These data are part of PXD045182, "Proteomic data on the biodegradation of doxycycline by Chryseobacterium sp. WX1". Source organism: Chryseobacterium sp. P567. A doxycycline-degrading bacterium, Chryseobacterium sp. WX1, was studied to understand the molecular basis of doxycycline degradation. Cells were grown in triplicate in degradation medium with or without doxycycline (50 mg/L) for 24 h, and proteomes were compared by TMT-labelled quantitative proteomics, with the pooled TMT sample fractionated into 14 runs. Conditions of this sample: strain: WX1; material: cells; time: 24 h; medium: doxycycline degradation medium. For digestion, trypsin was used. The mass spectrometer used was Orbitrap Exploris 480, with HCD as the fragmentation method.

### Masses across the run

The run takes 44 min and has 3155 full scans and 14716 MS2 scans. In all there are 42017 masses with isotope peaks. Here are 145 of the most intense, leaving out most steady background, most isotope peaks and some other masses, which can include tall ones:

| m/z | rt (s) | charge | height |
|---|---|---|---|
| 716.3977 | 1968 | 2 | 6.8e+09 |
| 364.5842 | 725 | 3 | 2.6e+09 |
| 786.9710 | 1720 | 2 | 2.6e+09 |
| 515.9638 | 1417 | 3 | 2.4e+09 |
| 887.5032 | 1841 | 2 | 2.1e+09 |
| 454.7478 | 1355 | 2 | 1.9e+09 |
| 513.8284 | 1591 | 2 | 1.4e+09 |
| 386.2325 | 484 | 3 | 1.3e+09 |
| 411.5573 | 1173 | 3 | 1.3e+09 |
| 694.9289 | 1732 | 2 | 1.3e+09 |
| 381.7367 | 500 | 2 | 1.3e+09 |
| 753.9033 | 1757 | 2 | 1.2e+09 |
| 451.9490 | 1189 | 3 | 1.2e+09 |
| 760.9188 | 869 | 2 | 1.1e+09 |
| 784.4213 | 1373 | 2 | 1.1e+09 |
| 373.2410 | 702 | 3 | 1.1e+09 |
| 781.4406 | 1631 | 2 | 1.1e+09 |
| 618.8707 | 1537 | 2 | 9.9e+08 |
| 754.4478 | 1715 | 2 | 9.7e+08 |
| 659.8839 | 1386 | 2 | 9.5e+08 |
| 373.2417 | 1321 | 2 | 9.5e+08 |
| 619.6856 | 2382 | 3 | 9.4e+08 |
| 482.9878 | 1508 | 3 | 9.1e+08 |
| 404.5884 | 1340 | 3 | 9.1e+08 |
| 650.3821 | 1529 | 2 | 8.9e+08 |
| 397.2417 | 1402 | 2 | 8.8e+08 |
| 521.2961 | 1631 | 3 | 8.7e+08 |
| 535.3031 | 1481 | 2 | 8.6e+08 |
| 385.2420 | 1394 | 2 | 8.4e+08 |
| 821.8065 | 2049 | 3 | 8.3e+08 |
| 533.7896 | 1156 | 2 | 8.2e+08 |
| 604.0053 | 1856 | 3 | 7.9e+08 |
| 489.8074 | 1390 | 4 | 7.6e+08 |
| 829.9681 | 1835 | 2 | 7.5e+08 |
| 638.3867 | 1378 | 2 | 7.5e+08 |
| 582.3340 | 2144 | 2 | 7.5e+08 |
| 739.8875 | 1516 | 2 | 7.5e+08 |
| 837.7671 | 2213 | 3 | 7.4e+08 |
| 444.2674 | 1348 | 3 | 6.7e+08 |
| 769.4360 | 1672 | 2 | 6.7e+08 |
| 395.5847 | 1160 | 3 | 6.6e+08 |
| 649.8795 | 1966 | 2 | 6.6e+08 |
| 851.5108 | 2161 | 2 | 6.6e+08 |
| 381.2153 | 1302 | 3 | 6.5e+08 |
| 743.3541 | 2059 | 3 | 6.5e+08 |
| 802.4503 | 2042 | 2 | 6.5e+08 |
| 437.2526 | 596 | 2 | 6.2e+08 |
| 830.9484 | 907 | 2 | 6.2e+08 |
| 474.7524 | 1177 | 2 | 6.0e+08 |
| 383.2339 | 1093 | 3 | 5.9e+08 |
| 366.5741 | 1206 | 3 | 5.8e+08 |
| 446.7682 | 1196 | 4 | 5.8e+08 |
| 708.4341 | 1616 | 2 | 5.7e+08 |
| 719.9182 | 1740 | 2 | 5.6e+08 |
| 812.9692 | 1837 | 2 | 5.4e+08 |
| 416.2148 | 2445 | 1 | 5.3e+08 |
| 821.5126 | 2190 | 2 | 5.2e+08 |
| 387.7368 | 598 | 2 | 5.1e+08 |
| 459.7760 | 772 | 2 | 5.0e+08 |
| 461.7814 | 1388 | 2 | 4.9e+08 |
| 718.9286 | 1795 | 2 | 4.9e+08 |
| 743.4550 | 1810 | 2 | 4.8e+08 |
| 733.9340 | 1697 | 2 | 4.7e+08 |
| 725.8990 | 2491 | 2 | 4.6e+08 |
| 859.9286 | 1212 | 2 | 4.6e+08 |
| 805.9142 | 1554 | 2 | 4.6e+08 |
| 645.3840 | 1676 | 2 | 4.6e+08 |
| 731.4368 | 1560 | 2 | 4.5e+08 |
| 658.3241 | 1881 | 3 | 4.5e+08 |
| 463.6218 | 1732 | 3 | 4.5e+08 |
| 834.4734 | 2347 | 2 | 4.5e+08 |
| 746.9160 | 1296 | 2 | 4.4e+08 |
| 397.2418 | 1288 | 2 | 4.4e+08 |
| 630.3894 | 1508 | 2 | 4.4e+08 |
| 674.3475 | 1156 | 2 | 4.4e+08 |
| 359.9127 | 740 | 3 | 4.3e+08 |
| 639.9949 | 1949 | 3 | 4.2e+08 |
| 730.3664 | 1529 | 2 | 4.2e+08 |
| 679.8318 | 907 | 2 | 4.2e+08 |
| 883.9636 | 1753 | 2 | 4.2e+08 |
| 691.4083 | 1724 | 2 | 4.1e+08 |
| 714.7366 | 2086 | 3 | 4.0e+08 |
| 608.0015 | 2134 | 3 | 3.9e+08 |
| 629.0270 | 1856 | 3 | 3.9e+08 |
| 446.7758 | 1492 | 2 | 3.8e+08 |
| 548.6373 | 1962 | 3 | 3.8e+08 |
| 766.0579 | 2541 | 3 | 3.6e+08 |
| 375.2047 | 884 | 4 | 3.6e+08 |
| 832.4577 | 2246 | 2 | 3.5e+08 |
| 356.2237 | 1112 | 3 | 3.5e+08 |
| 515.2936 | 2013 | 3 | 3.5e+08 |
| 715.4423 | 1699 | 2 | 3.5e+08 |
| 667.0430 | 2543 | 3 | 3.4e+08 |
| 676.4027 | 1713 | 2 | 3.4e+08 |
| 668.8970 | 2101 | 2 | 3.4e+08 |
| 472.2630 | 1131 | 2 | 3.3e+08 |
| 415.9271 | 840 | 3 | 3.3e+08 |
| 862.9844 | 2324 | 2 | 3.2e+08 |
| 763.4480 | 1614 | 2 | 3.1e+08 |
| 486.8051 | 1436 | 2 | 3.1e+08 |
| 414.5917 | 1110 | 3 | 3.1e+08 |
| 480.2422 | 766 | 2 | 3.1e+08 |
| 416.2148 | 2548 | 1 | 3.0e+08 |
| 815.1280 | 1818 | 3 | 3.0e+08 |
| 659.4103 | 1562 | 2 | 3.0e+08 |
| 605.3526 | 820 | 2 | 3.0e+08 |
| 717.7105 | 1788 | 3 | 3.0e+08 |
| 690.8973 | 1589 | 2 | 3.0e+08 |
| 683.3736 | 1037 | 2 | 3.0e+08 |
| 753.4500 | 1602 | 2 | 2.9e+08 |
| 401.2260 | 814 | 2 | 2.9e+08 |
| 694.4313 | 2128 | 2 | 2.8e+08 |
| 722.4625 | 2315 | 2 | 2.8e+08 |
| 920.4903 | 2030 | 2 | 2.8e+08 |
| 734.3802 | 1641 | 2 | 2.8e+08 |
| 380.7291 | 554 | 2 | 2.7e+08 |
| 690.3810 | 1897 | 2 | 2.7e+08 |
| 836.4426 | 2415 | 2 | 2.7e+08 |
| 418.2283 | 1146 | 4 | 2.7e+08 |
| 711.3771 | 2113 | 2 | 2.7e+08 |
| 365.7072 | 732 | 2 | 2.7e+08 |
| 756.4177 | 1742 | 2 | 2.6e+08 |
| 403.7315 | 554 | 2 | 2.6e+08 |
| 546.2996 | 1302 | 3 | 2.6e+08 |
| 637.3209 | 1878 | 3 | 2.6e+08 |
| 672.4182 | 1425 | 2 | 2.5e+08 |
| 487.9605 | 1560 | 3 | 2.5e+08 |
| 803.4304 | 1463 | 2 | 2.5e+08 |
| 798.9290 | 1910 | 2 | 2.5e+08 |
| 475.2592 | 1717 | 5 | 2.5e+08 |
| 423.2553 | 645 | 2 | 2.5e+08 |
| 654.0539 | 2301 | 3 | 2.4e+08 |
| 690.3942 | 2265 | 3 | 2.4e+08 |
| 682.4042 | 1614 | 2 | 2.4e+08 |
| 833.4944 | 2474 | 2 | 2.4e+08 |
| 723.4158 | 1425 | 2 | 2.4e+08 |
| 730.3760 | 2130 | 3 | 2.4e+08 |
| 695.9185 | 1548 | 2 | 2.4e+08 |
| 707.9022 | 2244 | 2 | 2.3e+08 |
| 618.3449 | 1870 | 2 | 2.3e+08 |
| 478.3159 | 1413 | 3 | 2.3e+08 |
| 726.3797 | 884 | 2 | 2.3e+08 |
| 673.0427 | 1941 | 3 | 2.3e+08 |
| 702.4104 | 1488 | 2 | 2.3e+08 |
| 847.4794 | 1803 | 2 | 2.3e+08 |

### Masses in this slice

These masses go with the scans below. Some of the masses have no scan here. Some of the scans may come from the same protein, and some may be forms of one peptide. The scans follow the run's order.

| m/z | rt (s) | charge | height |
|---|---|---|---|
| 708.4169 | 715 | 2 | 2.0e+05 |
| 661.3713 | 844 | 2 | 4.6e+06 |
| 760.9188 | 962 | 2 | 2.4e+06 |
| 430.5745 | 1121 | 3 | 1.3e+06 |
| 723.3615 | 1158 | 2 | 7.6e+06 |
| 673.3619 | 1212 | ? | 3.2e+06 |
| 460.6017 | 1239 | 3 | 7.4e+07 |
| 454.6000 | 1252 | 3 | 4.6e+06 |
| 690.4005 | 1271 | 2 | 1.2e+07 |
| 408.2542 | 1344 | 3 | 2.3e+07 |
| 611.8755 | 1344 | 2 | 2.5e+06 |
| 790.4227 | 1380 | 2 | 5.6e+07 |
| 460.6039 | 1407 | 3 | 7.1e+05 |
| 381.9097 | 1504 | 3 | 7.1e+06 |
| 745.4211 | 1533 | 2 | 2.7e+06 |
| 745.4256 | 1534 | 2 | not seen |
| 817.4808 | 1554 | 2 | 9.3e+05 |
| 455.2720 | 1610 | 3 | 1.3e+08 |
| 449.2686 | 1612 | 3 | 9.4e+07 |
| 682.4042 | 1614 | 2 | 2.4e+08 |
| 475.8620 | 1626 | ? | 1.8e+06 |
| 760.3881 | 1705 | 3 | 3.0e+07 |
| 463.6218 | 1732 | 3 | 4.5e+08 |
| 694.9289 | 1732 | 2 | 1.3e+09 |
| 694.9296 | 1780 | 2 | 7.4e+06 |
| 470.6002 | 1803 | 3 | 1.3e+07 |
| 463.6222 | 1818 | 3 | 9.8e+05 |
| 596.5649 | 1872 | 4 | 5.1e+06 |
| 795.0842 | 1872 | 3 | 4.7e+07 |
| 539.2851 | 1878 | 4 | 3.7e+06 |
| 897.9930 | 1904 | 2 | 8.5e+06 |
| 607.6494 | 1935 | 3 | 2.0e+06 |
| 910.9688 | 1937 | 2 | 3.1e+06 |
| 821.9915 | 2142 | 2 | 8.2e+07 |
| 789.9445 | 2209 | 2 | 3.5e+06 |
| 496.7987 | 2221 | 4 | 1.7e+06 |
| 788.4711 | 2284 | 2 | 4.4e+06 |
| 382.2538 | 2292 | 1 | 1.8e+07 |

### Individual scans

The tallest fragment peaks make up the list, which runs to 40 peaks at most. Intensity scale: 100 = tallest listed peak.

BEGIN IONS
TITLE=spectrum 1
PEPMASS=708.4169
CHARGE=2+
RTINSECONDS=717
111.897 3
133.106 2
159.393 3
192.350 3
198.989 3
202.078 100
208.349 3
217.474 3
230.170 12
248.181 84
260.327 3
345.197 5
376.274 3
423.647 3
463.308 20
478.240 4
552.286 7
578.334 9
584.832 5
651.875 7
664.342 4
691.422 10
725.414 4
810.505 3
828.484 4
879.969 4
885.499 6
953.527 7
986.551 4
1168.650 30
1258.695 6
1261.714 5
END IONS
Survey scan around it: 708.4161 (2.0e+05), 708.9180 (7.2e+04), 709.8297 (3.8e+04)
Annotation: 376.274: y1 +K(+229.16), 463.308: y2 +S, 578.334: y3 +D, 691.422: y4 +I, 828.484: y5 +H, 885.499: y6 +G, 986.551: y7 +T, 725.414: b5, 953.527: b7 +ID, 230.170: intact tag
First choice: (+229.16)-ISTGHIDSK(+229.16) (confidence 99%)
Source protein: Diaminopimelate decarboxylase (lysA, A0A411DP86, Chryseobacterium indologenes)

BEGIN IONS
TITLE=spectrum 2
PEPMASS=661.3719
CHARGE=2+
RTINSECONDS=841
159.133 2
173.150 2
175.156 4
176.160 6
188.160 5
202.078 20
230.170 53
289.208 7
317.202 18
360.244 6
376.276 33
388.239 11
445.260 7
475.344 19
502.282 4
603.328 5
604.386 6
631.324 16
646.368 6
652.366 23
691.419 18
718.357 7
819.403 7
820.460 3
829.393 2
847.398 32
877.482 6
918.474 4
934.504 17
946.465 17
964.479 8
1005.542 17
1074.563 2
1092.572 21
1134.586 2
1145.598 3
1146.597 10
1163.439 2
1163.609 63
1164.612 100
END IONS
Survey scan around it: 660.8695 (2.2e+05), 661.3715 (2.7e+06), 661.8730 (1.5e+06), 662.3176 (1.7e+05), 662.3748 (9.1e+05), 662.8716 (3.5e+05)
Annotation: 376.276: y1 +K(+229.16), 475.344: y2 +V, 604.386: y3 +E, 691.419: y4 +S, 820.460: y5 +E, 877.482: y6 +G, 934.504: y7 +G, 1005.542: y8 +A, 317.202: b1 +(+229.16)-S, 388.239: b2 +A, 445.260: b3 +G, 502.282: b4 +G, 631.324: b5 +E, 718.357: b6 +S, 847.398: b7 +E, 946.465: b8 +V, 829.393: b7-H2O, 289.208: a1, 360.244: a2, 603.328: a5, 819.403: a7, 918.474: a8, 652.366: p-H2O++, 230.170: intact tag
First choice: (+229.16)-SAGGESEVK(+229.16) (confidence 99%)
Source protein: Small ribosomal subunit protein bS18 (rpsR, A0A1Z3W0Y0, Chryseobacterium indologenes)

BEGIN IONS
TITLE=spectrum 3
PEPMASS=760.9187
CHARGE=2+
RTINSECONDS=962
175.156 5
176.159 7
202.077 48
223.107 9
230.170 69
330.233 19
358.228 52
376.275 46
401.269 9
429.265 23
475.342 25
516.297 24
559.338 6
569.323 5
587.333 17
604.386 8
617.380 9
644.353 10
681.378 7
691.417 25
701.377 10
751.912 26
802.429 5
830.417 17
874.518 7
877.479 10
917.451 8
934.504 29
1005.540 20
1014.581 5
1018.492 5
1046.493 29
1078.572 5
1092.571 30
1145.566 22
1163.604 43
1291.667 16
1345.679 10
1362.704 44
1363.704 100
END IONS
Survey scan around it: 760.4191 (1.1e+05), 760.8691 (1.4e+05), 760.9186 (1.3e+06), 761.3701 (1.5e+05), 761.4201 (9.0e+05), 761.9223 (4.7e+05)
Relative to scan 2, the neutral mass is about 199.09 Da heavier. The peaks in common include that scan's y1, y2, y3, y4, y6, y7 and y8. Moved by the same mass: scan 2's b1 to 516.297 (b3 here), b2 to 587.333 (b4 here), b3 to 644.353 (b5 here), b4 to 701.377 (b6 here), b5 to 830.417 (b7 here).
Annotation: 376.275: y1 +K(+229.16), 475.342: y2 +V, 604.386: y3 +E, 691.417: y4 +S, 877.479: y6 +GE, 934.504: y7 +G, 1005.540: y8 +A, 1092.571: y9 +S, 1163.604: y10 +A, 358.228: b1 +(+229.16)-Q, 429.265: b2 +A, 516.297: b3 +S, 587.333: b4 +A, 644.353: b5 +G, 701.377: b6 +G, 830.417: b7 +E, 917.451: b8 +S, 1046.493: b9 +E, 1145.566: b10 +V, 569.323: b4-H2O, 330.233: a1, 401.269: a2, 559.338: a4, 802.429: a7, 1018.492: a9, 751.912: p-H2O++, 230.170: intact tag
First choice: (+229.16)-QASAGGESEVK(+229.16) (confidence 99%)
Source protein: Small ribosomal subunit protein bS18 (rpsR, A0A1Z3W0Y0, Chryseobacterium indologenes)

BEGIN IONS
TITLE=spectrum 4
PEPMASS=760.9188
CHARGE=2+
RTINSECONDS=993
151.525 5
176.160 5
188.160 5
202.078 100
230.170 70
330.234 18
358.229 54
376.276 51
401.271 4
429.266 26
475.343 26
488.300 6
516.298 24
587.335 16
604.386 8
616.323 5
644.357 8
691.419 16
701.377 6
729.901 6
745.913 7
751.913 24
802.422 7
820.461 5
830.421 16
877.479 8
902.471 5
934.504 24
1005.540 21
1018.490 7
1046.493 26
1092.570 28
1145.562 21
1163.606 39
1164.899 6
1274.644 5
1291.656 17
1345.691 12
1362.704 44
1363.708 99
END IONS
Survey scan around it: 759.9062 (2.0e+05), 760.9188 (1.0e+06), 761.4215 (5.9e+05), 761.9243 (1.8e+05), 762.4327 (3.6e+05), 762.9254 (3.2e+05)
The same precursor as scan 3. The peaks in common include scan 3's y2, y3, y4, y6, y7, y8, y9 and y10.
Annotation: 376.276: y1 +K(+229.16), 475.343: y2 +V, 604.386: y3 +E, 691.419: y4 +S, 820.461: y5 +E, 877.479: y6 +G, 934.504: y7 +G, 1005.540: y8 +A, 1092.570: y9 +S, 1163.606: y10 +A, 358.229: b1 +(+229.16)-Q, 429.266: b2 +A, 516.298: b3 +S, 587.335: b4 +A, 644.357: b5 +G, 701.377: b6 +G, 830.421: b7 +E, 1046.493: b9 +SE, 1145.562: b10 +V, 330.234: a1, 401.271: a2, 488.300: a3, 802.422: a7, 751.913: p-H2O++, 230.170: intact tag
First choice: (+229.16)-QASAGGESEVK(+229.16) (confidence 99%)
Source protein: Small ribosomal subunit protein bS18 (rpsR, A0A1Z3W0Y0, Chryseobacterium indologenes)

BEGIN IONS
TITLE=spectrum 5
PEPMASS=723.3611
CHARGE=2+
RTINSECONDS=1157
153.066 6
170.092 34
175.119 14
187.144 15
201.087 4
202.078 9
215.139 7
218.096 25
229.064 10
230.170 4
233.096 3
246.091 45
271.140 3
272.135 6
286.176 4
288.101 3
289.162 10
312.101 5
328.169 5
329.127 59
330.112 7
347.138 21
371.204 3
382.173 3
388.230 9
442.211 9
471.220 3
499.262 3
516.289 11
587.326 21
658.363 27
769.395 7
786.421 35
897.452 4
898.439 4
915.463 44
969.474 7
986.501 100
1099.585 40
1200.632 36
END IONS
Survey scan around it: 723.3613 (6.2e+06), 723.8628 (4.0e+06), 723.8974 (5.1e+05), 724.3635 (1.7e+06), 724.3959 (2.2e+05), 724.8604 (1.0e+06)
Annotation: 175.119: y1 +R, 289.162: y2 +N, 388.230: y3 +V, 516.289: y4 +Q, 587.326: y5 +A, 658.363: y6 +A, 786.421: y7 +Q, 915.463: y8 +E, 986.501: y9 +A, 1099.585: y10 +I, 1200.632: y11 +T, 246.091: b2 +NM, 347.138: b3 +T, 272.135: y2-NH3, 371.204: y3-NH3, 499.262: y4-NH3, 769.395: y7-NH3, 897.452: y8-H2O, 898.439: y8-NH3, 969.474: y9-NH3, 229.064: b2-NH3, 329.127: b3-H2O, 330.112: b3-NH3, 442.211: b4-H2O, 218.096: a2, 187.144: int(TI-CO), 201.087: int(AE), 215.139: int(TI), 233.096: int(MT), 271.140: int(QAA), 286.176: int(TIA)
First choice: NMTIAEQAAQVNR (confidence 99%)
Source protein: Inosine-5'-monophosphate dehydrogenase (guaB, A0A411DHV2, Chryseobacterium indologenes)

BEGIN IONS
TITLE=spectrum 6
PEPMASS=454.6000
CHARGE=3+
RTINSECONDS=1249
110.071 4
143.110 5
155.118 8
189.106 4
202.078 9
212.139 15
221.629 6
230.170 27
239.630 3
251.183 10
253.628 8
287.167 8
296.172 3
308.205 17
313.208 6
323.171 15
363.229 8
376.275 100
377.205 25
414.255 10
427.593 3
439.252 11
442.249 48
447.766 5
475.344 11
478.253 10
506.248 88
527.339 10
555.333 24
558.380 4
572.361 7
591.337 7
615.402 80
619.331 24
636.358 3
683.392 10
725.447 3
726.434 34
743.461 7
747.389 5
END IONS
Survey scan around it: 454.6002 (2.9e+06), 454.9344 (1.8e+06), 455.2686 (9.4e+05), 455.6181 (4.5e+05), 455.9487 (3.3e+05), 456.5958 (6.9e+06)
Annotation: 376.275: y1 +K(+229.16), 475.344: y2 +V, 558.380: y3 +T(-18.01), 615.402: y4 +G, 308.205: y4++, 743.461: y5 +Q, 377.205: b1 +(+229.16)-M(+15.99), 506.248: b2 +E, 619.331: b3 +L, 747.389: b4 +Q, 725.447: y5-H2O, 726.434: y5-NH3, 363.229: y5-H2O++, 442.249: b2-CH4SO, 555.333: b3-CH4SO, 683.392: b4-CH4SO, 478.253: a2, 591.337: a3, 230.170: intact tag
First choice: (+229.16)-M(+15.99)ELQGT(-18.01)VK(+229.16) (confidence 90%)
Source protein: DUF3127 domain-containing protein (EG352_14685, A0AAD0YTX8, Chryseobacterium indologenes)

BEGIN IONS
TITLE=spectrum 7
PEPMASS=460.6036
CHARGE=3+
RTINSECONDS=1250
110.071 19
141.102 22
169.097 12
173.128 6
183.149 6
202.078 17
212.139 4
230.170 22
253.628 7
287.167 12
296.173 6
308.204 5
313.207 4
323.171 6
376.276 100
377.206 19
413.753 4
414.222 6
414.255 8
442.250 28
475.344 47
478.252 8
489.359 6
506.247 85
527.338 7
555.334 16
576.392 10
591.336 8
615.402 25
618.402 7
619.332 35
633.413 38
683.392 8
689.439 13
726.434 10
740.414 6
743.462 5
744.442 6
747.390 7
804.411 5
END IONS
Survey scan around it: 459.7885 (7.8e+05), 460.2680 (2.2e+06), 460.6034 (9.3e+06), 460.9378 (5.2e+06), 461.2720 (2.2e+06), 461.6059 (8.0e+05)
Compared with scan 6, this peptide measures about 18.01 Da heavier. Shared peaks include that scan's b1, b2, b3, b4, y1 and y2. Moved by the same mass: scan 6's y3 to 576.392, y4 to 633.413.
Annotation: 376.276: y1 +K(+229.16), 475.344: y2 +V, 576.392: y3 +T, 633.413: y4 +G, 377.206: b1 +(+229.16)-M(+15.99), 506.247: b2 +E, 619.332: b3 +L, 747.390: b4 +Q, 804.411: b5 +G, 615.402: y4-H2O, 308.204: y4-H2O++, 743.462: y5-H2O, 744.442: y5-NH3, 442.250: b2-CH4SO, 555.334: b3-CH4SO, 683.392: b4-CH4SO, 740.414: b5-CH4SO, 478.252: a2, 591.336: a3, 230.170: intact tag
First choice: (+229.16)-M(+15.99)ELQGTVK(+229.16) (confidence 99%)
Source protein: DUF3127 domain-containing protein (EG352_14685, A0AAD0YTX8, Chryseobacterium indologenes)

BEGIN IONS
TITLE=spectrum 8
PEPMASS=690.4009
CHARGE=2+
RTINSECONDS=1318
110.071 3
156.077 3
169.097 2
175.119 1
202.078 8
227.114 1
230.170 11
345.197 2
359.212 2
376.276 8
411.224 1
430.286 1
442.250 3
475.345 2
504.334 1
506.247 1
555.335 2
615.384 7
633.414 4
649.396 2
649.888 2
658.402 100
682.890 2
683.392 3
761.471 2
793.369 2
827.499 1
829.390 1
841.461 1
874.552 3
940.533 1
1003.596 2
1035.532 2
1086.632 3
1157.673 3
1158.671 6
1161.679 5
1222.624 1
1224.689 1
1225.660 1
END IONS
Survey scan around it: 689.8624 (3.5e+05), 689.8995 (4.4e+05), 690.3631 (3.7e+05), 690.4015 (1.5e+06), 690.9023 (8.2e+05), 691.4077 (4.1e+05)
Same neutral mass as scan 7, in a different charge state. The peaks in common include that scan's b2, y1, y2 and y4.
Annotation: 376.276: y1 +K(+229.16), 475.345: y2 +V, 633.414: y4 +GT, 761.471: y5 +Q, 874.552: y6 +L, 1003.596: y7 +E, 506.247: b2 +(+229.16)-M(+15.99)E, 442.250: b2-CH4SO, 555.335: b3-CH4SO, 683.392: b4-CH4SO, 841.461: b6-CH4SO, 940.533: b7-CH4SO, 658.402: p-CH4SO++, 230.170: intact tag
First choice: (+229.16)-M(+15.99)ELQGTVK(+229.16) (confidence 90%)
Source protein: DUF3127 domain-containing protein (EG352_14685, A0AAD0YTX8, Chryseobacterium indologenes)

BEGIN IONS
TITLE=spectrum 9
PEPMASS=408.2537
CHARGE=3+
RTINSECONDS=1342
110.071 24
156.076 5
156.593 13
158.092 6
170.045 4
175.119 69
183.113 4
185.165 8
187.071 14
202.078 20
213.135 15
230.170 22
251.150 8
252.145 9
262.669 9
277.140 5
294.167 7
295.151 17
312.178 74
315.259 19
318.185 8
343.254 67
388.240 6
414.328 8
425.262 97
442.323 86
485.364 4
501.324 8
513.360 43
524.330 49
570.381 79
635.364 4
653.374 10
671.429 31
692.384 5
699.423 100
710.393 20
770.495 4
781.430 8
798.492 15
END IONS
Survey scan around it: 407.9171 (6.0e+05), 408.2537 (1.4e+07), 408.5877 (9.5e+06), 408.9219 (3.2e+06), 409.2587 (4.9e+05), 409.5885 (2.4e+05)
Annotation: 175.119: y1 +R, 312.178: y2 +H, 156.593: y2++, 425.262: y3 +I, 213.135: y3++, 524.330: y4 +V, 262.669: y4++, 653.374: y5 +E, 710.393: y6 +G, 781.430: y7 +A, 343.254: b1 +(+229.16)-I, 442.323: b2 +V, 513.360: b3 +A, 570.381: b4 +G, 699.423: b5 +E, 798.492: b6 +V, 158.092: y1-NH3, 294.167: y2-H2O, 295.151: y2-NH3, 635.364: y5-H2O, 318.185: y5-H2O++, 692.384: y6-H2O, 315.259: a1, 414.328: a2, 485.364: a3, 671.429: a5, 770.495: a6, 187.071: int(GE), 251.150: int(IH), 110.071: imm(H), 230.170: intact tag
First choice: (+229.16)-IVAGEVIHR (confidence 99%)
Source protein: Serine hydrolase (EU348_14075, A0A411DPF1, Chryseobacterium indologenes)

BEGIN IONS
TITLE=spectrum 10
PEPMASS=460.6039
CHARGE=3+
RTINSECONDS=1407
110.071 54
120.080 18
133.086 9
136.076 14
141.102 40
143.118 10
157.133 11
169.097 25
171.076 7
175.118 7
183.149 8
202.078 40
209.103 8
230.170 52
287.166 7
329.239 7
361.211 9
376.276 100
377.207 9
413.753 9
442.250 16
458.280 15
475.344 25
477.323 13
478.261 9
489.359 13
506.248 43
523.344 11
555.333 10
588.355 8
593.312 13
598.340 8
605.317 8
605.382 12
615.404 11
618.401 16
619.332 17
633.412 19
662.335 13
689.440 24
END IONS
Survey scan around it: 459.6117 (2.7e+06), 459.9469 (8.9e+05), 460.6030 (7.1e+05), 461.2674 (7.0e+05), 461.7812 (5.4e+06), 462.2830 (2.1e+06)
Same precursor as scan 7, but 3 min later. The peaks in common include that scan's b1, b2, b3, y1, y2 and y4.
Annotation: 376.276: y1 +K(+229.16), 475.344: y2 +V, 633.412: y4 +GT, 377.207: b1 +(+229.16)-M(+15.99), 506.248: b2 +E, 619.332: b3 +L, 615.404: y4-H2O, 442.250: b2-CH4SO, 555.333: b3-CH4SO, 230.170: intact tag
First choice: (+229.16)-M(+15.99)ELQGTVK(+229.16) (confidence 99%)
Source protein: DUF3127 domain-containing protein (EG352_14685, A0AAD0YTX8, Chryseobacterium indologenes)

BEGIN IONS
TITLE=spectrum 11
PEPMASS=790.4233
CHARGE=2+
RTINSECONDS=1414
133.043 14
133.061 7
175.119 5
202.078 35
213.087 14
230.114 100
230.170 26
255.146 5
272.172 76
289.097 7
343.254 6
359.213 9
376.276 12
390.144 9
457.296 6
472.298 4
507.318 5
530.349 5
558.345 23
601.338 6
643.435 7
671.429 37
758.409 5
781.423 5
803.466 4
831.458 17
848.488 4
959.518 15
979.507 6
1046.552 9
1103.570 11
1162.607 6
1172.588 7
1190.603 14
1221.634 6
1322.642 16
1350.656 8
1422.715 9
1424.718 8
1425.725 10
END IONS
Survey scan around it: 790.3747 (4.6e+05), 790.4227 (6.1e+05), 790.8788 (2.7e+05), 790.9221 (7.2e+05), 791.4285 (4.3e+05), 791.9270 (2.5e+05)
Annotation: 376.276: y1 +K(+229.16), 507.318: y2 +M, 979.507: y8, 1221.634: y10 +LE, 359.213: b1 +(+229.16)-E, 472.298: b2 +L, 601.338: b3 +E, 781.423: p-H2O++, 230.170: intact tag
First choice: (+229.16)-ELEGGAASEMK(+229.16) (confidence 90%)
Source protein: 6-phosphogluconate dehydrogenase, decarboxylating (gndA, A0A411DHH8, Chryseobacterium indologenes)

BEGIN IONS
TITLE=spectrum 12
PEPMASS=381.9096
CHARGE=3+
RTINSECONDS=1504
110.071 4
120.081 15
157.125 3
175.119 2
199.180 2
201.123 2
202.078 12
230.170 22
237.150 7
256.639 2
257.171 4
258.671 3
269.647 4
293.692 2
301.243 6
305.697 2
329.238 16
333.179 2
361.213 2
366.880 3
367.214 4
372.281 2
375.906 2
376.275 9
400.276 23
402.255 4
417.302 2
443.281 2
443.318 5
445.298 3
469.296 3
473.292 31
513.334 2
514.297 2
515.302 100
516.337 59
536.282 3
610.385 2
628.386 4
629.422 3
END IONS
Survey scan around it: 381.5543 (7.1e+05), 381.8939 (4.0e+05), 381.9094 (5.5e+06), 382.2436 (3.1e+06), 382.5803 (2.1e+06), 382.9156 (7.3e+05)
Annotation: 376.275: y1 +K(+229.16), 445.298: y2 +S(-18.01), 516.337: y3 +A, 258.671: y3++, 629.422: y4 +L, 329.238: b1 +(+229.16)-V, 400.276: b2 +A, 515.302: b3 +D, 628.386: b4 +L, 301.243: a1, 372.281: a2, 375.906: p-H2O+++, 230.170: intact tag
First choice: (+229.16)-VADLAS(-18.01)K(+229.16) (confidence 90%)
Source protein: 6-phosphogluconate dehydrogenase, decarboxylating (gndA, A0A411DHH8, Chryseobacterium indologenes)

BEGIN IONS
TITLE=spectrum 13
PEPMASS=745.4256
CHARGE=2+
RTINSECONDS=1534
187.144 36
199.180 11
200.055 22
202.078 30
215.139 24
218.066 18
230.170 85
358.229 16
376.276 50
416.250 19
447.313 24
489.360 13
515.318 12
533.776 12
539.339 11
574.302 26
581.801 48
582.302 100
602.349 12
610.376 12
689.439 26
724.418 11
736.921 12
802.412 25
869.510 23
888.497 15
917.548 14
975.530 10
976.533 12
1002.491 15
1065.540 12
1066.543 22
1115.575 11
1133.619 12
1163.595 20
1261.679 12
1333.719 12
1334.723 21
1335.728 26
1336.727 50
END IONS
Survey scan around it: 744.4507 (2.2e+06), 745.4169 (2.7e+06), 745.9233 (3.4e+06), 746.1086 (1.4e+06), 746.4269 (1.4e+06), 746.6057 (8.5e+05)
Annotation: 376.276: y1 +K(+229.16), 888.497: y6, 975.530: y7 +S, 416.250: b1 +(+229.16)-W, 515.318: b2 +V, 602.349: b3 +S, 230.170: intact tag, 976.533: y7 isotope
First choice: (+229.16)-WVSPQGETK(+229.16) (confidence 65%)
Source protein: DUF3127 domain-containing protein (EG352_14685, A0AAD0YTX8, Chryseobacterium indologenes), if the peptide is right

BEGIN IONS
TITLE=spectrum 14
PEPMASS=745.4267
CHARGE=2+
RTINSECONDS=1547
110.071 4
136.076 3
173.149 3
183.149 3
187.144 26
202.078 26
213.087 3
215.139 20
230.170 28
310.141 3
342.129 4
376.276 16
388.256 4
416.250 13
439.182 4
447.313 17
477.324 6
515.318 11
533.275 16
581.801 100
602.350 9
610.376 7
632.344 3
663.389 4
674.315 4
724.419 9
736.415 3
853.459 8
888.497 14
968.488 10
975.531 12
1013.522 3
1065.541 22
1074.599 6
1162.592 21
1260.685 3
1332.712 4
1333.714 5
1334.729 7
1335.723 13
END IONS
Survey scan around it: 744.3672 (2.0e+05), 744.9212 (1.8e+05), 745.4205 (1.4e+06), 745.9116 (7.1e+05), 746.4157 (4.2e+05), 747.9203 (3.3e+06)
Annotation: 376.276: y1 +K(+229.16), 477.324: y2 +T, 663.389: y4 +GE, 888.497: y6 +PQ, 975.531: y7 +S, 1074.599: y8 +V, 416.250: b1 +(+229.16)-W, 515.318: b2 +V, 602.350: b3 +S, 1013.522: b7, 388.256: a1, 736.415: p-H2O++, 230.170: intact tag
First choice: (+229.16)-WVSPQGETK(+229.16) (confidence 99%)
Source protein: DUF3127 domain-containing protein (EG352_14685, A0AAD0YTX8, Chryseobacterium indologenes)

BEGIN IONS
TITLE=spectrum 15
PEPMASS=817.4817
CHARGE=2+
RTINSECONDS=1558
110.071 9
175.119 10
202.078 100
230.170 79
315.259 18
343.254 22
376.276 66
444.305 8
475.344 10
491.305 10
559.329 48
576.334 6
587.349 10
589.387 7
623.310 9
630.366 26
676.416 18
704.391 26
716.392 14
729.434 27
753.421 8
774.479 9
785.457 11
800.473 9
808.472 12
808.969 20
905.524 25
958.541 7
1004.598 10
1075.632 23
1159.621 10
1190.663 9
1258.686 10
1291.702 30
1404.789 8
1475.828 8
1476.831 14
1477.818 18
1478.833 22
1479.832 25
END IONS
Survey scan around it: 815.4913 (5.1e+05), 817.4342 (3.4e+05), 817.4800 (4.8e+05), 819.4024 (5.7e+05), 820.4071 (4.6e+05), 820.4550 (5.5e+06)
Annotation: 376.276: y1 +K(+229.16), 475.344: y2 +V, 589.387: y3 +N, 676.416: y4 +S, 905.524: y6 +TQ, 1004.598: y7 +V, 1075.632: y8 +A, 1190.663: y9 +D, 1291.702: y10 +T, 343.254: b1 +(+229.16)-I, 444.305: b2 +T, 559.329: b3 +D, 630.366: b4 +A, 729.434: b5 +V, 958.541: b7 +TQ, 1159.621: b9 +SN, 1258.686: b10 +V, 315.259: a1, 808.472: p-H2O++, 808.969: p-NH3++, 230.170: intact tag
First choice: (+229.16)-ITDAVTQSNVK(+229.16) (confidence 99%)
Source protein: Antirepresssor protein RebB (EU348_03245, A0A411DIT8, Chryseobacterium indologenes)

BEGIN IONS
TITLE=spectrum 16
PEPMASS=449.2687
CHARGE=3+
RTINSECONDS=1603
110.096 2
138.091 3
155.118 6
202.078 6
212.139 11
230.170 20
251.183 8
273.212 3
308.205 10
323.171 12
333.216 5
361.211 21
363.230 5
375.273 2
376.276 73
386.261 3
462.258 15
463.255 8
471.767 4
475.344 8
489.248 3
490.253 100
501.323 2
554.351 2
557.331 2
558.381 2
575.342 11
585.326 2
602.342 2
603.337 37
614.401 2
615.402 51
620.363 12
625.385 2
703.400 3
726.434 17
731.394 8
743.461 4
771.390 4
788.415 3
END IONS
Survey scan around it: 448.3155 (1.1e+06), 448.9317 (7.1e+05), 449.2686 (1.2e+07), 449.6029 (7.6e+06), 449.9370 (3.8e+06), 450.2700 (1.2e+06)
Compared with scan 6, the neutral mass is about 15.99 Da lighter. Shared peaks include that scan's y1, y2, y3, y4, y4++ and y5. Shifted by that mass: scan 6's b1 to 361.211, b2 to 490.253, b3 to 603.337, b4 to 731.394.
Annotation: 376.276: y1 +K(+229.16), 475.344: y2 +V, 558.381: y3 +T(-18.01), 615.402: y4 +G, 308.205: y4++, 743.461: y5 +Q, 361.211: b1 +(+229.16)-M, 490.253: b2 +E, 603.337: b3 +L, 731.394: b4 +Q, 788.415: b5 +G, 726.434: y5-NH3, 363.230: y5-H2O++, 585.326: b3-H2O, 771.390: b5-NH3, 333.216: a1, 462.258: a2, 575.342: a3, 703.400: a4, 230.170: intact tag
First choice: (+229.16)-MELQGT(-18.01)VK(+229.16) (confidence 90%)
Source protein: DUF3127 domain-containing protein (EG352_14685, A0AAD0YTX8, Chryseobacterium indologenes)

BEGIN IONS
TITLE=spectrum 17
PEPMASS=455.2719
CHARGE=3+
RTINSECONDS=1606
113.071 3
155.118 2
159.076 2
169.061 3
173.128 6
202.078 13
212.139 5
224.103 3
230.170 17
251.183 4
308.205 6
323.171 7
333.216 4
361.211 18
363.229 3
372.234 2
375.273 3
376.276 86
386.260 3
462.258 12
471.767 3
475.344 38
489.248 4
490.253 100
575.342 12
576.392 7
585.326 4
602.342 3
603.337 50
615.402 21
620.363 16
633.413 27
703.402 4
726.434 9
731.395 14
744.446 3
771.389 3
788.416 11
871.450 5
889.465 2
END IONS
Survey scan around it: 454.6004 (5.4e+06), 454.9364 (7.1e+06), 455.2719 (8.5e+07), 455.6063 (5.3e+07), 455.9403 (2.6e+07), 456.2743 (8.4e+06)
Relative to scan 8, the neutral mass is about 15.99 Da lighter. Recurring here: that scan's y1, y2 and y4. Moved by the same mass: scan 8's b2 to 490.253.
Annotation: 376.276: y1 +K(+229.16), 475.344: y2 +V, 576.392: y3 +T, 633.413: y4 +G, 361.211: b1 +(+229.16)-M, 490.253: b2 +E, 603.337: b3 +L, 731.395: b4 +Q, 788.416: b5 +G, 889.465: b6 +T, 615.402: y4-H2O, 308.205: y4-H2O++, 744.446: y5-NH3, 372.234: y5-H2O++, 585.326: b3-H2O, 771.389: b5-NH3, 871.450: b6-H2O, 333.216: a1, 462.258: a2, 575.342: a3, 703.402: a4, 159.076: int(GT), 230.170: intact tag
First choice: (+229.16)-MELQGTVK(+229.16) (confidence 99%)
Source protein: DUF3127 domain-containing protein (EG352_14685, A0AAD0YTX8, Chryseobacterium indologenes)

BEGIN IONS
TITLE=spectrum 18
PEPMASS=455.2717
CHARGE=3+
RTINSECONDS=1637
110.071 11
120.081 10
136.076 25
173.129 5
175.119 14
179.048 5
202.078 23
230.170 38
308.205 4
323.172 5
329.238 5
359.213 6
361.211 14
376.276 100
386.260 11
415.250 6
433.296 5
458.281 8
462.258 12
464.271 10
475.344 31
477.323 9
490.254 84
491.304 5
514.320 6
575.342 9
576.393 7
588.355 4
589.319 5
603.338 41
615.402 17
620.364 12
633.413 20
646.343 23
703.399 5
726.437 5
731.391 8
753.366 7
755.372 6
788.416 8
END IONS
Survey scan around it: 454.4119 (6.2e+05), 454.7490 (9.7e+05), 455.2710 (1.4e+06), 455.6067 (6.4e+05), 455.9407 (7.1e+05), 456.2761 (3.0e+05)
The same precursor as scan 17. Shared peaks include that scan's b2, b3, b4, b5, y1, y2, y3 and y4.
Annotation: 376.276: y1 +K(+229.16), 475.344: y2 +V, 576.393: y3 +T, 633.413: y4 +G, 361.211: b1 +(+229.16)-M, 490.254: b2 +E, 603.338: b3 +L, 731.391: b4 +Q, 788.416: b5 +G, 615.402: y4-H2O, 308.205: y4-H2O++, 462.258: a2, 575.342: a3, 703.399: a4, 230.170: intact tag
First choice: (+229.16)-MELQGTVK(+229.16) (confidence 99%)
Source protein: DUF3127 domain-containing protein (EG352_14685, A0AAD0YTX8, Chryseobacterium indologenes)

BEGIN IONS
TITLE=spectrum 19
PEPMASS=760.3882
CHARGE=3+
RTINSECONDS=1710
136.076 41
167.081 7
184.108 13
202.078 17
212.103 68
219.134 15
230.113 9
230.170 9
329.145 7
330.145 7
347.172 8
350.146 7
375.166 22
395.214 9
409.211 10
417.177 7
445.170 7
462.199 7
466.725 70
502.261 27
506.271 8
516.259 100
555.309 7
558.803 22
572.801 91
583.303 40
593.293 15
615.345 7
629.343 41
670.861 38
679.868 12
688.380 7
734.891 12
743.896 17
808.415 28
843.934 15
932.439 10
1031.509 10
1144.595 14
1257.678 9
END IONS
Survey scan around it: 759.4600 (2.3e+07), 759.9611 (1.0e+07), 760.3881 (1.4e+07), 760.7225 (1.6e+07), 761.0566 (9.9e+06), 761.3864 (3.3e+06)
Annotation: 219.134: y2 +SL, 593.293: y5 +PNY, 583.303: b3 +(+229.16)-ESH, 409.211: b5++ +PH, 932.439: b6 +D, 466.725: b6++, 1031.509: b7 +V, 516.259: b7++, 1144.595: b8 +I, 572.801: b8++, 1257.678: b9 +I, 629.343: b9++, 679.868: b10++ +T, 743.896: b11++ +Q, 808.415: b12++ +E, 843.934: b13++ +A, 670.861: b10-H2O++, 734.891: b11-H2O++, 555.309: a3, 184.108: int(PN-CO), 212.103: int(PN), 230.113: int(TQ), 329.145: int(QEA), 350.146: int(PHD), 375.166: int(PNY), 462.199: int(PNYS), 136.076: imm(Y), 230.170: intact tag
First choice: (+229.16)-ESHPHDVIITQEAPNYSL (confidence 99%)
Source protein: Inosine-5'-monophosphate dehydrogenase (guaB, A0A411DHV2, Chryseobacterium indologenes)

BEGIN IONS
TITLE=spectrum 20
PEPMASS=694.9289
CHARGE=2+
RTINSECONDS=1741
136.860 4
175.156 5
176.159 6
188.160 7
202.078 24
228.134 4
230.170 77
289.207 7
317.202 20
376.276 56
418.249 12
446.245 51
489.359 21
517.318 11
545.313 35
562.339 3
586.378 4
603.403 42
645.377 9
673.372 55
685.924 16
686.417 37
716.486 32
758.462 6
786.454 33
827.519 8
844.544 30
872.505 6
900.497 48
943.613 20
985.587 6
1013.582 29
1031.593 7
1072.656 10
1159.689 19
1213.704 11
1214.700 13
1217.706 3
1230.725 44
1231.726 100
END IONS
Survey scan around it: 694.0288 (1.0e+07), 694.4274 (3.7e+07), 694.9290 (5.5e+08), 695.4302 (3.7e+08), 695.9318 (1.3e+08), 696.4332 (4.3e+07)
Annotation: 376.276: y1 +K(+229.16), 489.359: y2 +I, 603.403: y3 +N, 716.486: y4 +L, 844.544: y5 +Q, 943.613: y6 +V, 1072.656: y7 +E, 317.202: b1 +(+229.16)-S, 446.245: b2 +E, 545.313: b3 +V, 673.372: b4 +Q, 786.454: b5 +L, 900.497: b6 +N, 1013.582: b7 +I, 586.378: y3-NH3, 827.519: y5-NH3, 289.207: a1, 418.249: a2, 517.318: a3, 645.377: a4, 758.462: a5, 872.505: a6, 985.587: a7, 685.924: p-H2O++, 686.417: p-NH3++, 228.134: int(VQ), 230.170: intact tag
First choice: (+229.16)-SEVQLNIK(+229.16) (confidence 99%)
Source protein: Small ribosomal subunit protein uS13 (rpsM, A0A0N0IVD8, Chryseobacterium indologenes)

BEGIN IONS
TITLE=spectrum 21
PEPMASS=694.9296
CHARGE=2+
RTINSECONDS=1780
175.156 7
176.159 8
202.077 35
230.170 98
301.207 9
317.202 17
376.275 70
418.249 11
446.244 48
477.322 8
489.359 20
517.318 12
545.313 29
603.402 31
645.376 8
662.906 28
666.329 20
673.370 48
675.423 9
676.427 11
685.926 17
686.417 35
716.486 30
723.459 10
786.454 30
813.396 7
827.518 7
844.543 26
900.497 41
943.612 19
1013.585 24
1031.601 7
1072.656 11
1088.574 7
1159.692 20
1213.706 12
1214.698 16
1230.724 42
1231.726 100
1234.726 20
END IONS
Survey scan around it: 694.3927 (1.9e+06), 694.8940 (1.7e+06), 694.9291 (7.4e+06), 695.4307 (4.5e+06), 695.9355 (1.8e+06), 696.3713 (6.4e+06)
The same precursor as scan 20. The peaks in common include that scan's b7, y1, y2, y3, y4, y5, y6 and y7.
Annotation: 376.275: y1 +K(+229.16), 489.359: y2 +I, 603.402: y3 +N, 716.486: y4 +L, 844.543: y5 +Q, 943.612: y6 +V, 1072.656: y7 +E, 317.202: b1 +(+229.16)-S, 446.244: b2 +E, 545.313: b3 +V, 673.370: b4 +Q, 786.454: b5 +L, 900.497: b6 +N, 1013.585: b7 +I, 827.518: y5-NH3, 418.249: a2, 517.318: a3, 645.376: a4, 685.926: p-H2O++, 686.417: p-NH3++, 230.170: intact tag
First choice: (+229.16)-SEVQLNIK(+229.16) (confidence 99%)
Source protein: Small ribosomal subunit protein uS13 (rpsM, A0A0N0IVD8, Chryseobacterium indologenes)

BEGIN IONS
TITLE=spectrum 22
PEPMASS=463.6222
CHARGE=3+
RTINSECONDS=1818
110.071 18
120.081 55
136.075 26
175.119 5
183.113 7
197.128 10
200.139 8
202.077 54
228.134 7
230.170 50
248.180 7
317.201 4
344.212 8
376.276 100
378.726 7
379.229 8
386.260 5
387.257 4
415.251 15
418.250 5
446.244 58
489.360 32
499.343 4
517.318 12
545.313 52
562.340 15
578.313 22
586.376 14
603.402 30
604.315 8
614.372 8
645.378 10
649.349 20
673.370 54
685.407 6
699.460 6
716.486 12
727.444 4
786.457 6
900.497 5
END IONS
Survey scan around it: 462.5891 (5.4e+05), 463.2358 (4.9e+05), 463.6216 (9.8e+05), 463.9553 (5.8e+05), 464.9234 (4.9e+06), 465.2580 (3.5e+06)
Same neutral mass as scan 21, at another charge. Recurring here: that scan's b3, b4, b5, b6, y1, y2, y3 and y4.
Annotation: 376.276: y1 +K(+229.16), 489.360: y2 +I, 603.402: y3 +N, 716.486: y4 +L, 317.201: b1 +(+229.16)-S, 446.244: b2 +E, 545.313: b3 +V, 673.370: b4 +Q, 786.457: b5 +L, 900.497: b6 +N, 586.376: y3-NH3, 699.460: y4-NH3, 418.250: a2, 517.318: a3, 645.378: a4, 200.139: int(VQ-CO), 228.134: int(VQ), 230.170: intact tag
First choice: (+229.16)-SEVQLNIK(+229.16) (confidence 99%)
Source protein: Small ribosomal subunit protein uS13 (rpsM, A0A0N0IVD8, Chryseobacterium indologenes)

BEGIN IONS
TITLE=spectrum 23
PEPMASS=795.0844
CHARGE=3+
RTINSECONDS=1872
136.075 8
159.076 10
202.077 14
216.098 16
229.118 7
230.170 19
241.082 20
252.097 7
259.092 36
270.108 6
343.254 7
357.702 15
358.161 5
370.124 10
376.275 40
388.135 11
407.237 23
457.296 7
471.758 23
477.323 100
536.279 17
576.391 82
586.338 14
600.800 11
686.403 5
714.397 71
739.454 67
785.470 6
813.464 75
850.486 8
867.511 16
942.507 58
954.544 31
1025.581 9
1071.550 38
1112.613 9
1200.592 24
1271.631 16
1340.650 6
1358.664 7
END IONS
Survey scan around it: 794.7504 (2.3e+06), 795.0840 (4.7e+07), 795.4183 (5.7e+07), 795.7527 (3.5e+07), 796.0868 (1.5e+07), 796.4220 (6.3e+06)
Annotation: 376.275: y1 +K(+229.16), 477.323: y2 +T, 576.391: y3 +V, 739.454: y4 +Y, 867.511: y5 +Q, 954.544: y6 +S, 1025.581: y7 +A, 1112.613: y8 +S, 343.254: b1 +(+229.16)-I, 457.296: b2 +N, 586.338: b3 +E, 714.397: b4 +Q, 813.464: b5 +V, 942.507: b6 +E, 1071.550: b7 +E, 1200.592: b8 +E, 1271.631: b9 +A, 1358.664: b10 +S, 850.486: y5-NH3, 1340.650: b10-H2O, 686.403: a4, 785.470: a5, 159.076: int(AS), 216.098: int(SQ), 229.118: int(VE), 241.082: int(EE-H2O), 259.092: int(EE), 358.161: int(VEE), 370.124: int(EEE-H2O), 388.135: int(EEE), 136.075: imm(Y), 230.170: intact tag
First choice: (+229.16)-INEQVEEEASASQYVTK(+229.16) (confidence 99%)
Source protein: Ferritin (EG352_17660, A0AAD1DX14, Chryseobacterium indologenes)

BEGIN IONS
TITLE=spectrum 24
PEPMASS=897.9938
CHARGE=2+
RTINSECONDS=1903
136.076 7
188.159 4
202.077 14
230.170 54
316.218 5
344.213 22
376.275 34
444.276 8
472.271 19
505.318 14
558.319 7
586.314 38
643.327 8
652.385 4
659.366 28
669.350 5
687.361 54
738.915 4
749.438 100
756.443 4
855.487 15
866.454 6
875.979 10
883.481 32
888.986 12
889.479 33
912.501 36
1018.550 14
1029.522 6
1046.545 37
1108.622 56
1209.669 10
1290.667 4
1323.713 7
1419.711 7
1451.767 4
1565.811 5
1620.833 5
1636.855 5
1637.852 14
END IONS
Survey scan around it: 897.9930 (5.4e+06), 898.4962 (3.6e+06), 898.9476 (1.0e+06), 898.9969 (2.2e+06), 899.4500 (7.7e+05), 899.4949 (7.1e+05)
Annotation: 376.275: y1 +K(+229.16), 505.318: y2 +E, 652.385: y3 +F, 749.438: y4 +P, 912.501: y5 +Y, 1108.622: y7 +PV, 1209.669: y8 +T, 1323.713: y9 +N, 1451.767: y10 +Q, 344.213: b1 +(+229.16)-N, 472.271: b2 +Q, 586.314: b3 +N, 687.361: b4 +T, 883.481: b6 +PV, 1046.545: b7 +Y, 1290.667: b9 +PF, 1419.711: b10 +E, 669.350: b4-H2O, 866.454: b6-NH3, 1029.522: b7-NH3, 316.218: a1, 444.276: a2, 558.319: a3, 659.366: a4, 855.487: a6, 1018.550: a7, 888.986: p-H2O++, 889.479: p-NH3++, 136.076: imm(Y), 230.170: intact tag
First choice: (+229.16)-NQNTPVYPFEK(+229.16) (confidence 99%)
Source protein: Anthranilate synthase component 1 (EU348_09005, A0A411DLS6, Chryseobacterium indologenes)

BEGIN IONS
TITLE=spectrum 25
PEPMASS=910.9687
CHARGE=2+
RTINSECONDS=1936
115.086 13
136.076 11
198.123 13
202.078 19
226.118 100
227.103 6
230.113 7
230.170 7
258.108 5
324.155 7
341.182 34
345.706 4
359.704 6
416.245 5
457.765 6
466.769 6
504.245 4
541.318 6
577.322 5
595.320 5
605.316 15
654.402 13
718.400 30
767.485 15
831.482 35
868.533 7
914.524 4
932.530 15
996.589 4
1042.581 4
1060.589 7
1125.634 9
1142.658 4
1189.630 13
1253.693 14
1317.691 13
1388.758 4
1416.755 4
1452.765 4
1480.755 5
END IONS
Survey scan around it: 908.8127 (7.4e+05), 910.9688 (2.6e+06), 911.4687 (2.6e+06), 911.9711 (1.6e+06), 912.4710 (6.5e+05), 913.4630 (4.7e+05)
Annotation: 341.182: y3 +PQP, 504.245: y4 +Y, 605.316: b3 +(+229.16)-EM(+15.99)V, 718.400: b4 +I, 831.482: b5 +L, 932.530: b6 +T, 1060.589: b7 +Q, 1189.630: b8 +E, 1317.691: b9 +Q, 1480.755: b10 +Y, 226.118: y2-H2O, 227.103: y2-NH3, 324.155: y3-NH3, 541.318: b3-CH4SO, 654.402: b4-CH4SO, 767.485: b5-CH4SO, 868.533: b6-CH4SO, 914.524: b6-H2O, 996.589: b7-CH4SO, 1042.581: b7-H2O, 1125.634: b8-CH4SO, 1253.693: b9-CH4SO, 1416.755: b10-CH4SO, 577.322: a3, 1452.765: a10, 230.113: int(TQ), 258.108: int(QE), 136.076: imm(Y), 230.170: intact tag
First choice: (+229.16)-EM(+15.99)VILTQEQYPQP (confidence 99%)
Source protein: DUF3127 domain-containing protein (EG352_14685, A0AAD0YTX8, Chryseobacterium indologenes)

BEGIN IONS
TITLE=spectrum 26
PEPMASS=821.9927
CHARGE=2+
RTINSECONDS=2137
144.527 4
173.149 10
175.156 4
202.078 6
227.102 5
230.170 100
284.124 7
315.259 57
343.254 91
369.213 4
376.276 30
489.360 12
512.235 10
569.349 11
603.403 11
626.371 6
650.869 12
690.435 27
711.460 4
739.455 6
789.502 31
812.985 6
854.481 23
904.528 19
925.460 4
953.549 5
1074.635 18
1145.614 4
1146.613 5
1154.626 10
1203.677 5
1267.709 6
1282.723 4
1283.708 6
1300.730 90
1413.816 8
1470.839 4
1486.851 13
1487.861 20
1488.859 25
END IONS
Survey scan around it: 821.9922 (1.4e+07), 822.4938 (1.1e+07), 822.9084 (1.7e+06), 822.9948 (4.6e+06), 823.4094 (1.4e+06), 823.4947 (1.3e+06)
Annotation: 376.276: y1 +K(+229.16), 489.360: y2 +I, 603.403: y3 +N, 690.435: y4 +S, 789.502: y5 +V, 904.528: y6 +D, 1074.635: y8 +GI, 1203.677: y9 +E, 1300.730: y10 +P, 650.869: y10++, 343.254: b1 +(+229.16)-L, 569.349: b3 +PE, 626.371: b4 +G, 739.455: b5 +I, 854.481: b6 +D, 953.549: b7 +V, 1154.626: b9 +SN, 1267.709: b10 +I, 1282.723: y10-H2O, 1283.708: y10-NH3, 315.259: a1, 711.460: a5, 812.985: p-H2O++, 227.102: int(PE), 284.124: int(PEG), 512.235: int(PEGID), 230.170: intact tag
First choice: (+229.16)-LPEGIDVSNIK(+229.16) (confidence 99%)
Source protein: Hsp20/alpha crystallin family protein (EU348_21860, A0A411DTF7, Chryseobacterium indologenes)

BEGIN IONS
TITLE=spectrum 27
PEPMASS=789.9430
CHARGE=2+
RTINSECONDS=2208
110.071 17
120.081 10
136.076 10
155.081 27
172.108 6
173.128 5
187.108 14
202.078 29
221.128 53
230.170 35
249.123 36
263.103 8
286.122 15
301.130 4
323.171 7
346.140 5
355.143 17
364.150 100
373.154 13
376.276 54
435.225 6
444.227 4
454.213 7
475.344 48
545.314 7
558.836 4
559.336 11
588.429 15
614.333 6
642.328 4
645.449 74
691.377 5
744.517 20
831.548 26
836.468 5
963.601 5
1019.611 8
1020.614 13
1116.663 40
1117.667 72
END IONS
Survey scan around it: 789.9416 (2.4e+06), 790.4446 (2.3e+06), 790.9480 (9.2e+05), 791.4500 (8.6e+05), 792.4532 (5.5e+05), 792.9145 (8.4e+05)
Annotation: 376.276: y1 +K(+229.16), 475.344: y2 +V, 588.429: y3 +I, 645.449: y4 +G, 744.517: y5 +V, 831.548: y6 +S, 1019.611: y8 +GM, 1116.663: y9 +P, 558.836: y9++, 249.123: b2 +TF, 364.150: b3 +D, 346.140: b3-H2O, 221.128: a2, 155.081: int(PG), 187.108: int(SV), 263.103: int(FD), 286.122: int(PGM), 373.154: int(PGMS), 120.081: imm(F), 230.170: intact tag
First choice: TFDVPGMSVGIVK(+229.16) (confidence 99%)
Source protein: Serine hydrolase (EU348_14075, A0A411DPF1, Chryseobacterium indologenes)

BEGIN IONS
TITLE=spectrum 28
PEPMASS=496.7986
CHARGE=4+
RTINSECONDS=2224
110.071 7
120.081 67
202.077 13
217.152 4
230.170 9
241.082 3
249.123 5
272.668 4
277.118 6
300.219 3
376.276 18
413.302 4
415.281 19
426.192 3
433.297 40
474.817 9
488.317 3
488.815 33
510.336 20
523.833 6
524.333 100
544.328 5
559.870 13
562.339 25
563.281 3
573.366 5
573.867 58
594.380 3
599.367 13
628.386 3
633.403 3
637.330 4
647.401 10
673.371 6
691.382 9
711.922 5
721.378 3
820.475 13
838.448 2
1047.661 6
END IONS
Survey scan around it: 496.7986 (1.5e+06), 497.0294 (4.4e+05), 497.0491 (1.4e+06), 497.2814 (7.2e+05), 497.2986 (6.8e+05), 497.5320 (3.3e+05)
Annotation: 376.276: y1 +K(+229.16), 433.297: y2 +G, 217.152: y2++, 562.339: y3 +E, 691.382: y4 +E, 838.448: y5 +F, 415.281: b3++ +(+229.16)-K(+229.16)IE, 488.815: b4++ +F, 1047.661: b5 +A, 524.333: b5++, 573.867: b6++ +V, 647.401: b7++ +F, 711.922: b8++ +E, 544.328: y3-H2O, 272.668: y3-H2O++, 673.371: y4-H2O, 249.123: int(EF-CO), 277.118: int(EF), 120.081: imm(F), 230.170: intact tag
First choice: (+229.16)-K(+229.16)IEFAVFEEGK(+229.16) (confidence 99%)
Source protein: Protein BatD (EG352_09250, A0AAD1DX40, Chryseobacterium indologenes)

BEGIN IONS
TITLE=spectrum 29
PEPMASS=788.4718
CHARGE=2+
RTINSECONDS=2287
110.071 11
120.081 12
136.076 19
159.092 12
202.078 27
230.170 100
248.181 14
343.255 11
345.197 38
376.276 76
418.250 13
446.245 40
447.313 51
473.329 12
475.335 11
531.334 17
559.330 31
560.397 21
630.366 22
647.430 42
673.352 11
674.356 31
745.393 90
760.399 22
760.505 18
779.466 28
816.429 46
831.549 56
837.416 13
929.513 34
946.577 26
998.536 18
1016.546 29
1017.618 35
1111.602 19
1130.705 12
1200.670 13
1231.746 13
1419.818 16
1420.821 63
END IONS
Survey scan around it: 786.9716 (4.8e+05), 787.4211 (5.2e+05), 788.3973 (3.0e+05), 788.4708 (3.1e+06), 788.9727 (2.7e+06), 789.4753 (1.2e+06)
Annotation: 376.276: y1 +K(+229.16), 447.313: y2 +A, 560.397: y3 +I, 647.430: y4 +S, 831.549: y6 +AL, 946.577: y7 +D, 1017.618: y8 +A, 1130.705: y9 +I, 1231.746: y10 +T, 345.197: b1 +(+229.16)-D, 446.245: b2 +T, 559.330: b3 +I, 630.366: b4 +A, 745.393: b5 +D, 816.429: b6 +A, 929.513: b7 +L, 1016.546: b8 +S, 1200.670: b10 +IA, 998.536: b8-H2O, 418.250: a2, 531.334: a3, 779.466: p-H2O++, 230.170: intact tag
First choice: (+229.16)-DTIADALSIAK(+229.16) (confidence 99%)
Source protein: Antirepresssor protein RebB (EU348_03245, A0A411DIT8, Chryseobacterium indologenes)

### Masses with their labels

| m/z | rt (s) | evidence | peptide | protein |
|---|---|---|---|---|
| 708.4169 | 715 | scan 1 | (+229.16)-ISTGHIDSK(+229.16) | lysA |
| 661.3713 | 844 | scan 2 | (+229.16)-SAGGESEVK(+229.16) | rpsR |
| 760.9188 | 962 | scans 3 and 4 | (+229.16)-QASAGGESEVK(+229.16) | rpsR |
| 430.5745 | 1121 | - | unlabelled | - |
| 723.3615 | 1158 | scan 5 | NMTIAEQAAQVNR | guaB |
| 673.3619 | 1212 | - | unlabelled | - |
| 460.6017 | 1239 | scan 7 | (+229.16)-M(+15.99)ELQGTVK(+229.16) | DUF3127 domain-containing protein (A0AAD0YTX8) |
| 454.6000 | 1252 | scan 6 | (+229.16)-M(+15.99)ELQGT(-18.01)VK(+229.16) | DUF3127 domain-containing protein (A0AAD0YTX8) |
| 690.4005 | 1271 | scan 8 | (+229.16)-M(+15.99)ELQGTVK(+229.16) | DUF3127 domain-containing protein (A0AAD0YTX8) |
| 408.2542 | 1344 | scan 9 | (+229.16)-IVAGEVIHR | Serine hydrolase (A0A411DPF1) |
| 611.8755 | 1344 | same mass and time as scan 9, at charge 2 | (+229.16)-IVAGEVIHR | Serine hydrolase (A0A411DPF1) |
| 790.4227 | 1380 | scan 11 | (+229.16)-ELEGGAASEMK(+229.16) | gndA |
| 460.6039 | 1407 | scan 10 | (+229.16)-M(+15.99)ELQGTVK(+229.16) | DUF3127 domain-containing protein (A0AAD0YTX8) |
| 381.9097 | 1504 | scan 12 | (+229.16)-VADLAS(-18.01)K(+229.16) | gndA |
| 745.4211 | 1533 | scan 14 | (+229.16)-WVSPQGETK(+229.16) | DUF3127 domain-containing protein (A0AAD0YTX8) |
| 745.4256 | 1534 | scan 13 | (+229.16)-WVSPQGETK(+229.16) (uncertain) | DUF3127 domain-containing protein (A0AAD0YTX8), if the peptide is right |
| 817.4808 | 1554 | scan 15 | (+229.16)-ITDAVTQSNVK(+229.16) | Antirepresssor protein RebB (A0A411DIT8) |
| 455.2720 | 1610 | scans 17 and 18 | (+229.16)-MELQGTVK(+229.16) | DUF3127 domain-containing protein (A0AAD0YTX8) |
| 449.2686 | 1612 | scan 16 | (+229.16)-MELQGT(-18.01)VK(+229.16) | DUF3127 domain-containing protein (A0AAD0YTX8) |
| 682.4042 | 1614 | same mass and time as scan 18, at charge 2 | (+229.16)-MELQGTVK(+229.16) | DUF3127 domain-containing protein (A0AAD0YTX8) |
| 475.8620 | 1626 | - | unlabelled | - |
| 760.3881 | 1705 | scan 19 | (+229.16)-ESHPHDVIITQEAPNYSL | guaB |
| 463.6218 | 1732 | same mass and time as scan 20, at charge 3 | (+229.16)-SEVQLNIK(+229.16) | rpsM |
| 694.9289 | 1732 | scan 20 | (+229.16)-SEVQLNIK(+229.16) | rpsM |
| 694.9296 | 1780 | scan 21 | (+229.16)-SEVQLNIK(+229.16) | rpsM |
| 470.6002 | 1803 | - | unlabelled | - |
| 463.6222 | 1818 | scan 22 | (+229.16)-SEVQLNIK(+229.16) | rpsM |
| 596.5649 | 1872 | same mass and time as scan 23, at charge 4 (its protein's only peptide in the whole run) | (+229.16)-INEQVEEEASASQYVTK(+229.16) | Ferritin (A0AAD1DX14) (rests on one peptide) |
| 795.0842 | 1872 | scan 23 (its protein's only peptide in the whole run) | (+229.16)-INEQVEEEASASQYVTK(+229.16) | Ferritin (A0AAD1DX14) (rests on one peptide) |
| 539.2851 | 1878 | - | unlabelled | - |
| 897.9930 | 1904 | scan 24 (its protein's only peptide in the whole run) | (+229.16)-NQNTPVYPFEK(+229.16) | Anthranilate synthase component 1 (A0A411DLS6) (rests on one peptide) |
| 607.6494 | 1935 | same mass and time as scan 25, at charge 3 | (+229.16)-EM(+15.99)VILTQEQYPQP | DUF3127 domain-containing protein (A0AAD0YTX8) |
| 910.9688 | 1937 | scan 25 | (+229.16)-EM(+15.99)VILTQEQYPQP | DUF3127 domain-containing protein (A0AAD0YTX8) |
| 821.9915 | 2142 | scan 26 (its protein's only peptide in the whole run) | (+229.16)-LPEGIDVSNIK(+229.16) | Hsp20/alpha crystallin family protein (A0A411DTF7) (rests on one peptide) |
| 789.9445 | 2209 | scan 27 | TFDVPGMSVGIVK(+229.16) | Serine hydrolase (A0A411DPF1) |
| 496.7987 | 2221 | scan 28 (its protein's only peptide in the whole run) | (+229.16)-K(+229.16)IEFAVFEEGK(+229.16) | Protein BatD (A0AAD1DX40) (rests on one peptide) |
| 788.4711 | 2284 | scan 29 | (+229.16)-DTIADALSIAK(+229.16) | Antirepresssor protein RebB (A0A411DIT8) |
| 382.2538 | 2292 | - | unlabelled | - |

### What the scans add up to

- Scans 2, 3 and 4: 2 peptides of Small ribosomal subunit protein bS18 (rpsR, A0A1Z3W0Y0, Chryseobacterium indologenes). These scans cover residues 9-19 of its 100 residues.
- Scans 5 and 19: 2 peptides of Inosine-5'-monophosphate dehydrogenase (guaB, A0A411DHV2, Chryseobacterium indologenes). These scans cover residues 76-88 and 469-486 of its 486 residues.
- Scans 6, 7, 8, 10, 14, 16, 17, 18 and 25: 3 peptides of DUF3127 domain-containing protein (EG352_14685, A0AAD0YTX8, Chryseobacterium indologenes). These scans cover residues 1-8, 24-36 and 69-77 of its 125 residues. Scan 13 may belong here too.
- Scans 9 and 27: 2 peptides of Serine hydrolase (EU348_14075, A0A411DPF1, Chryseobacterium indologenes). These scans cover residues 36-48 and 180-188 of its 514 residues.
- Scans 11 and 12: 2 peptides of 6-phosphogluconate dehydrogenase, decarboxylating (gndA, A0A411DHH8, Chryseobacterium indologenes). These scans cover residues 41-51 and 113-119 of its 472 residues.
- Scans 15 and 29: 2 peptides of Antirepresssor protein RebB (EU348_03245, A0A411DIT8, Chryseobacterium indologenes). These scans cover residues 9-19 and 73-83 of its 87 residues.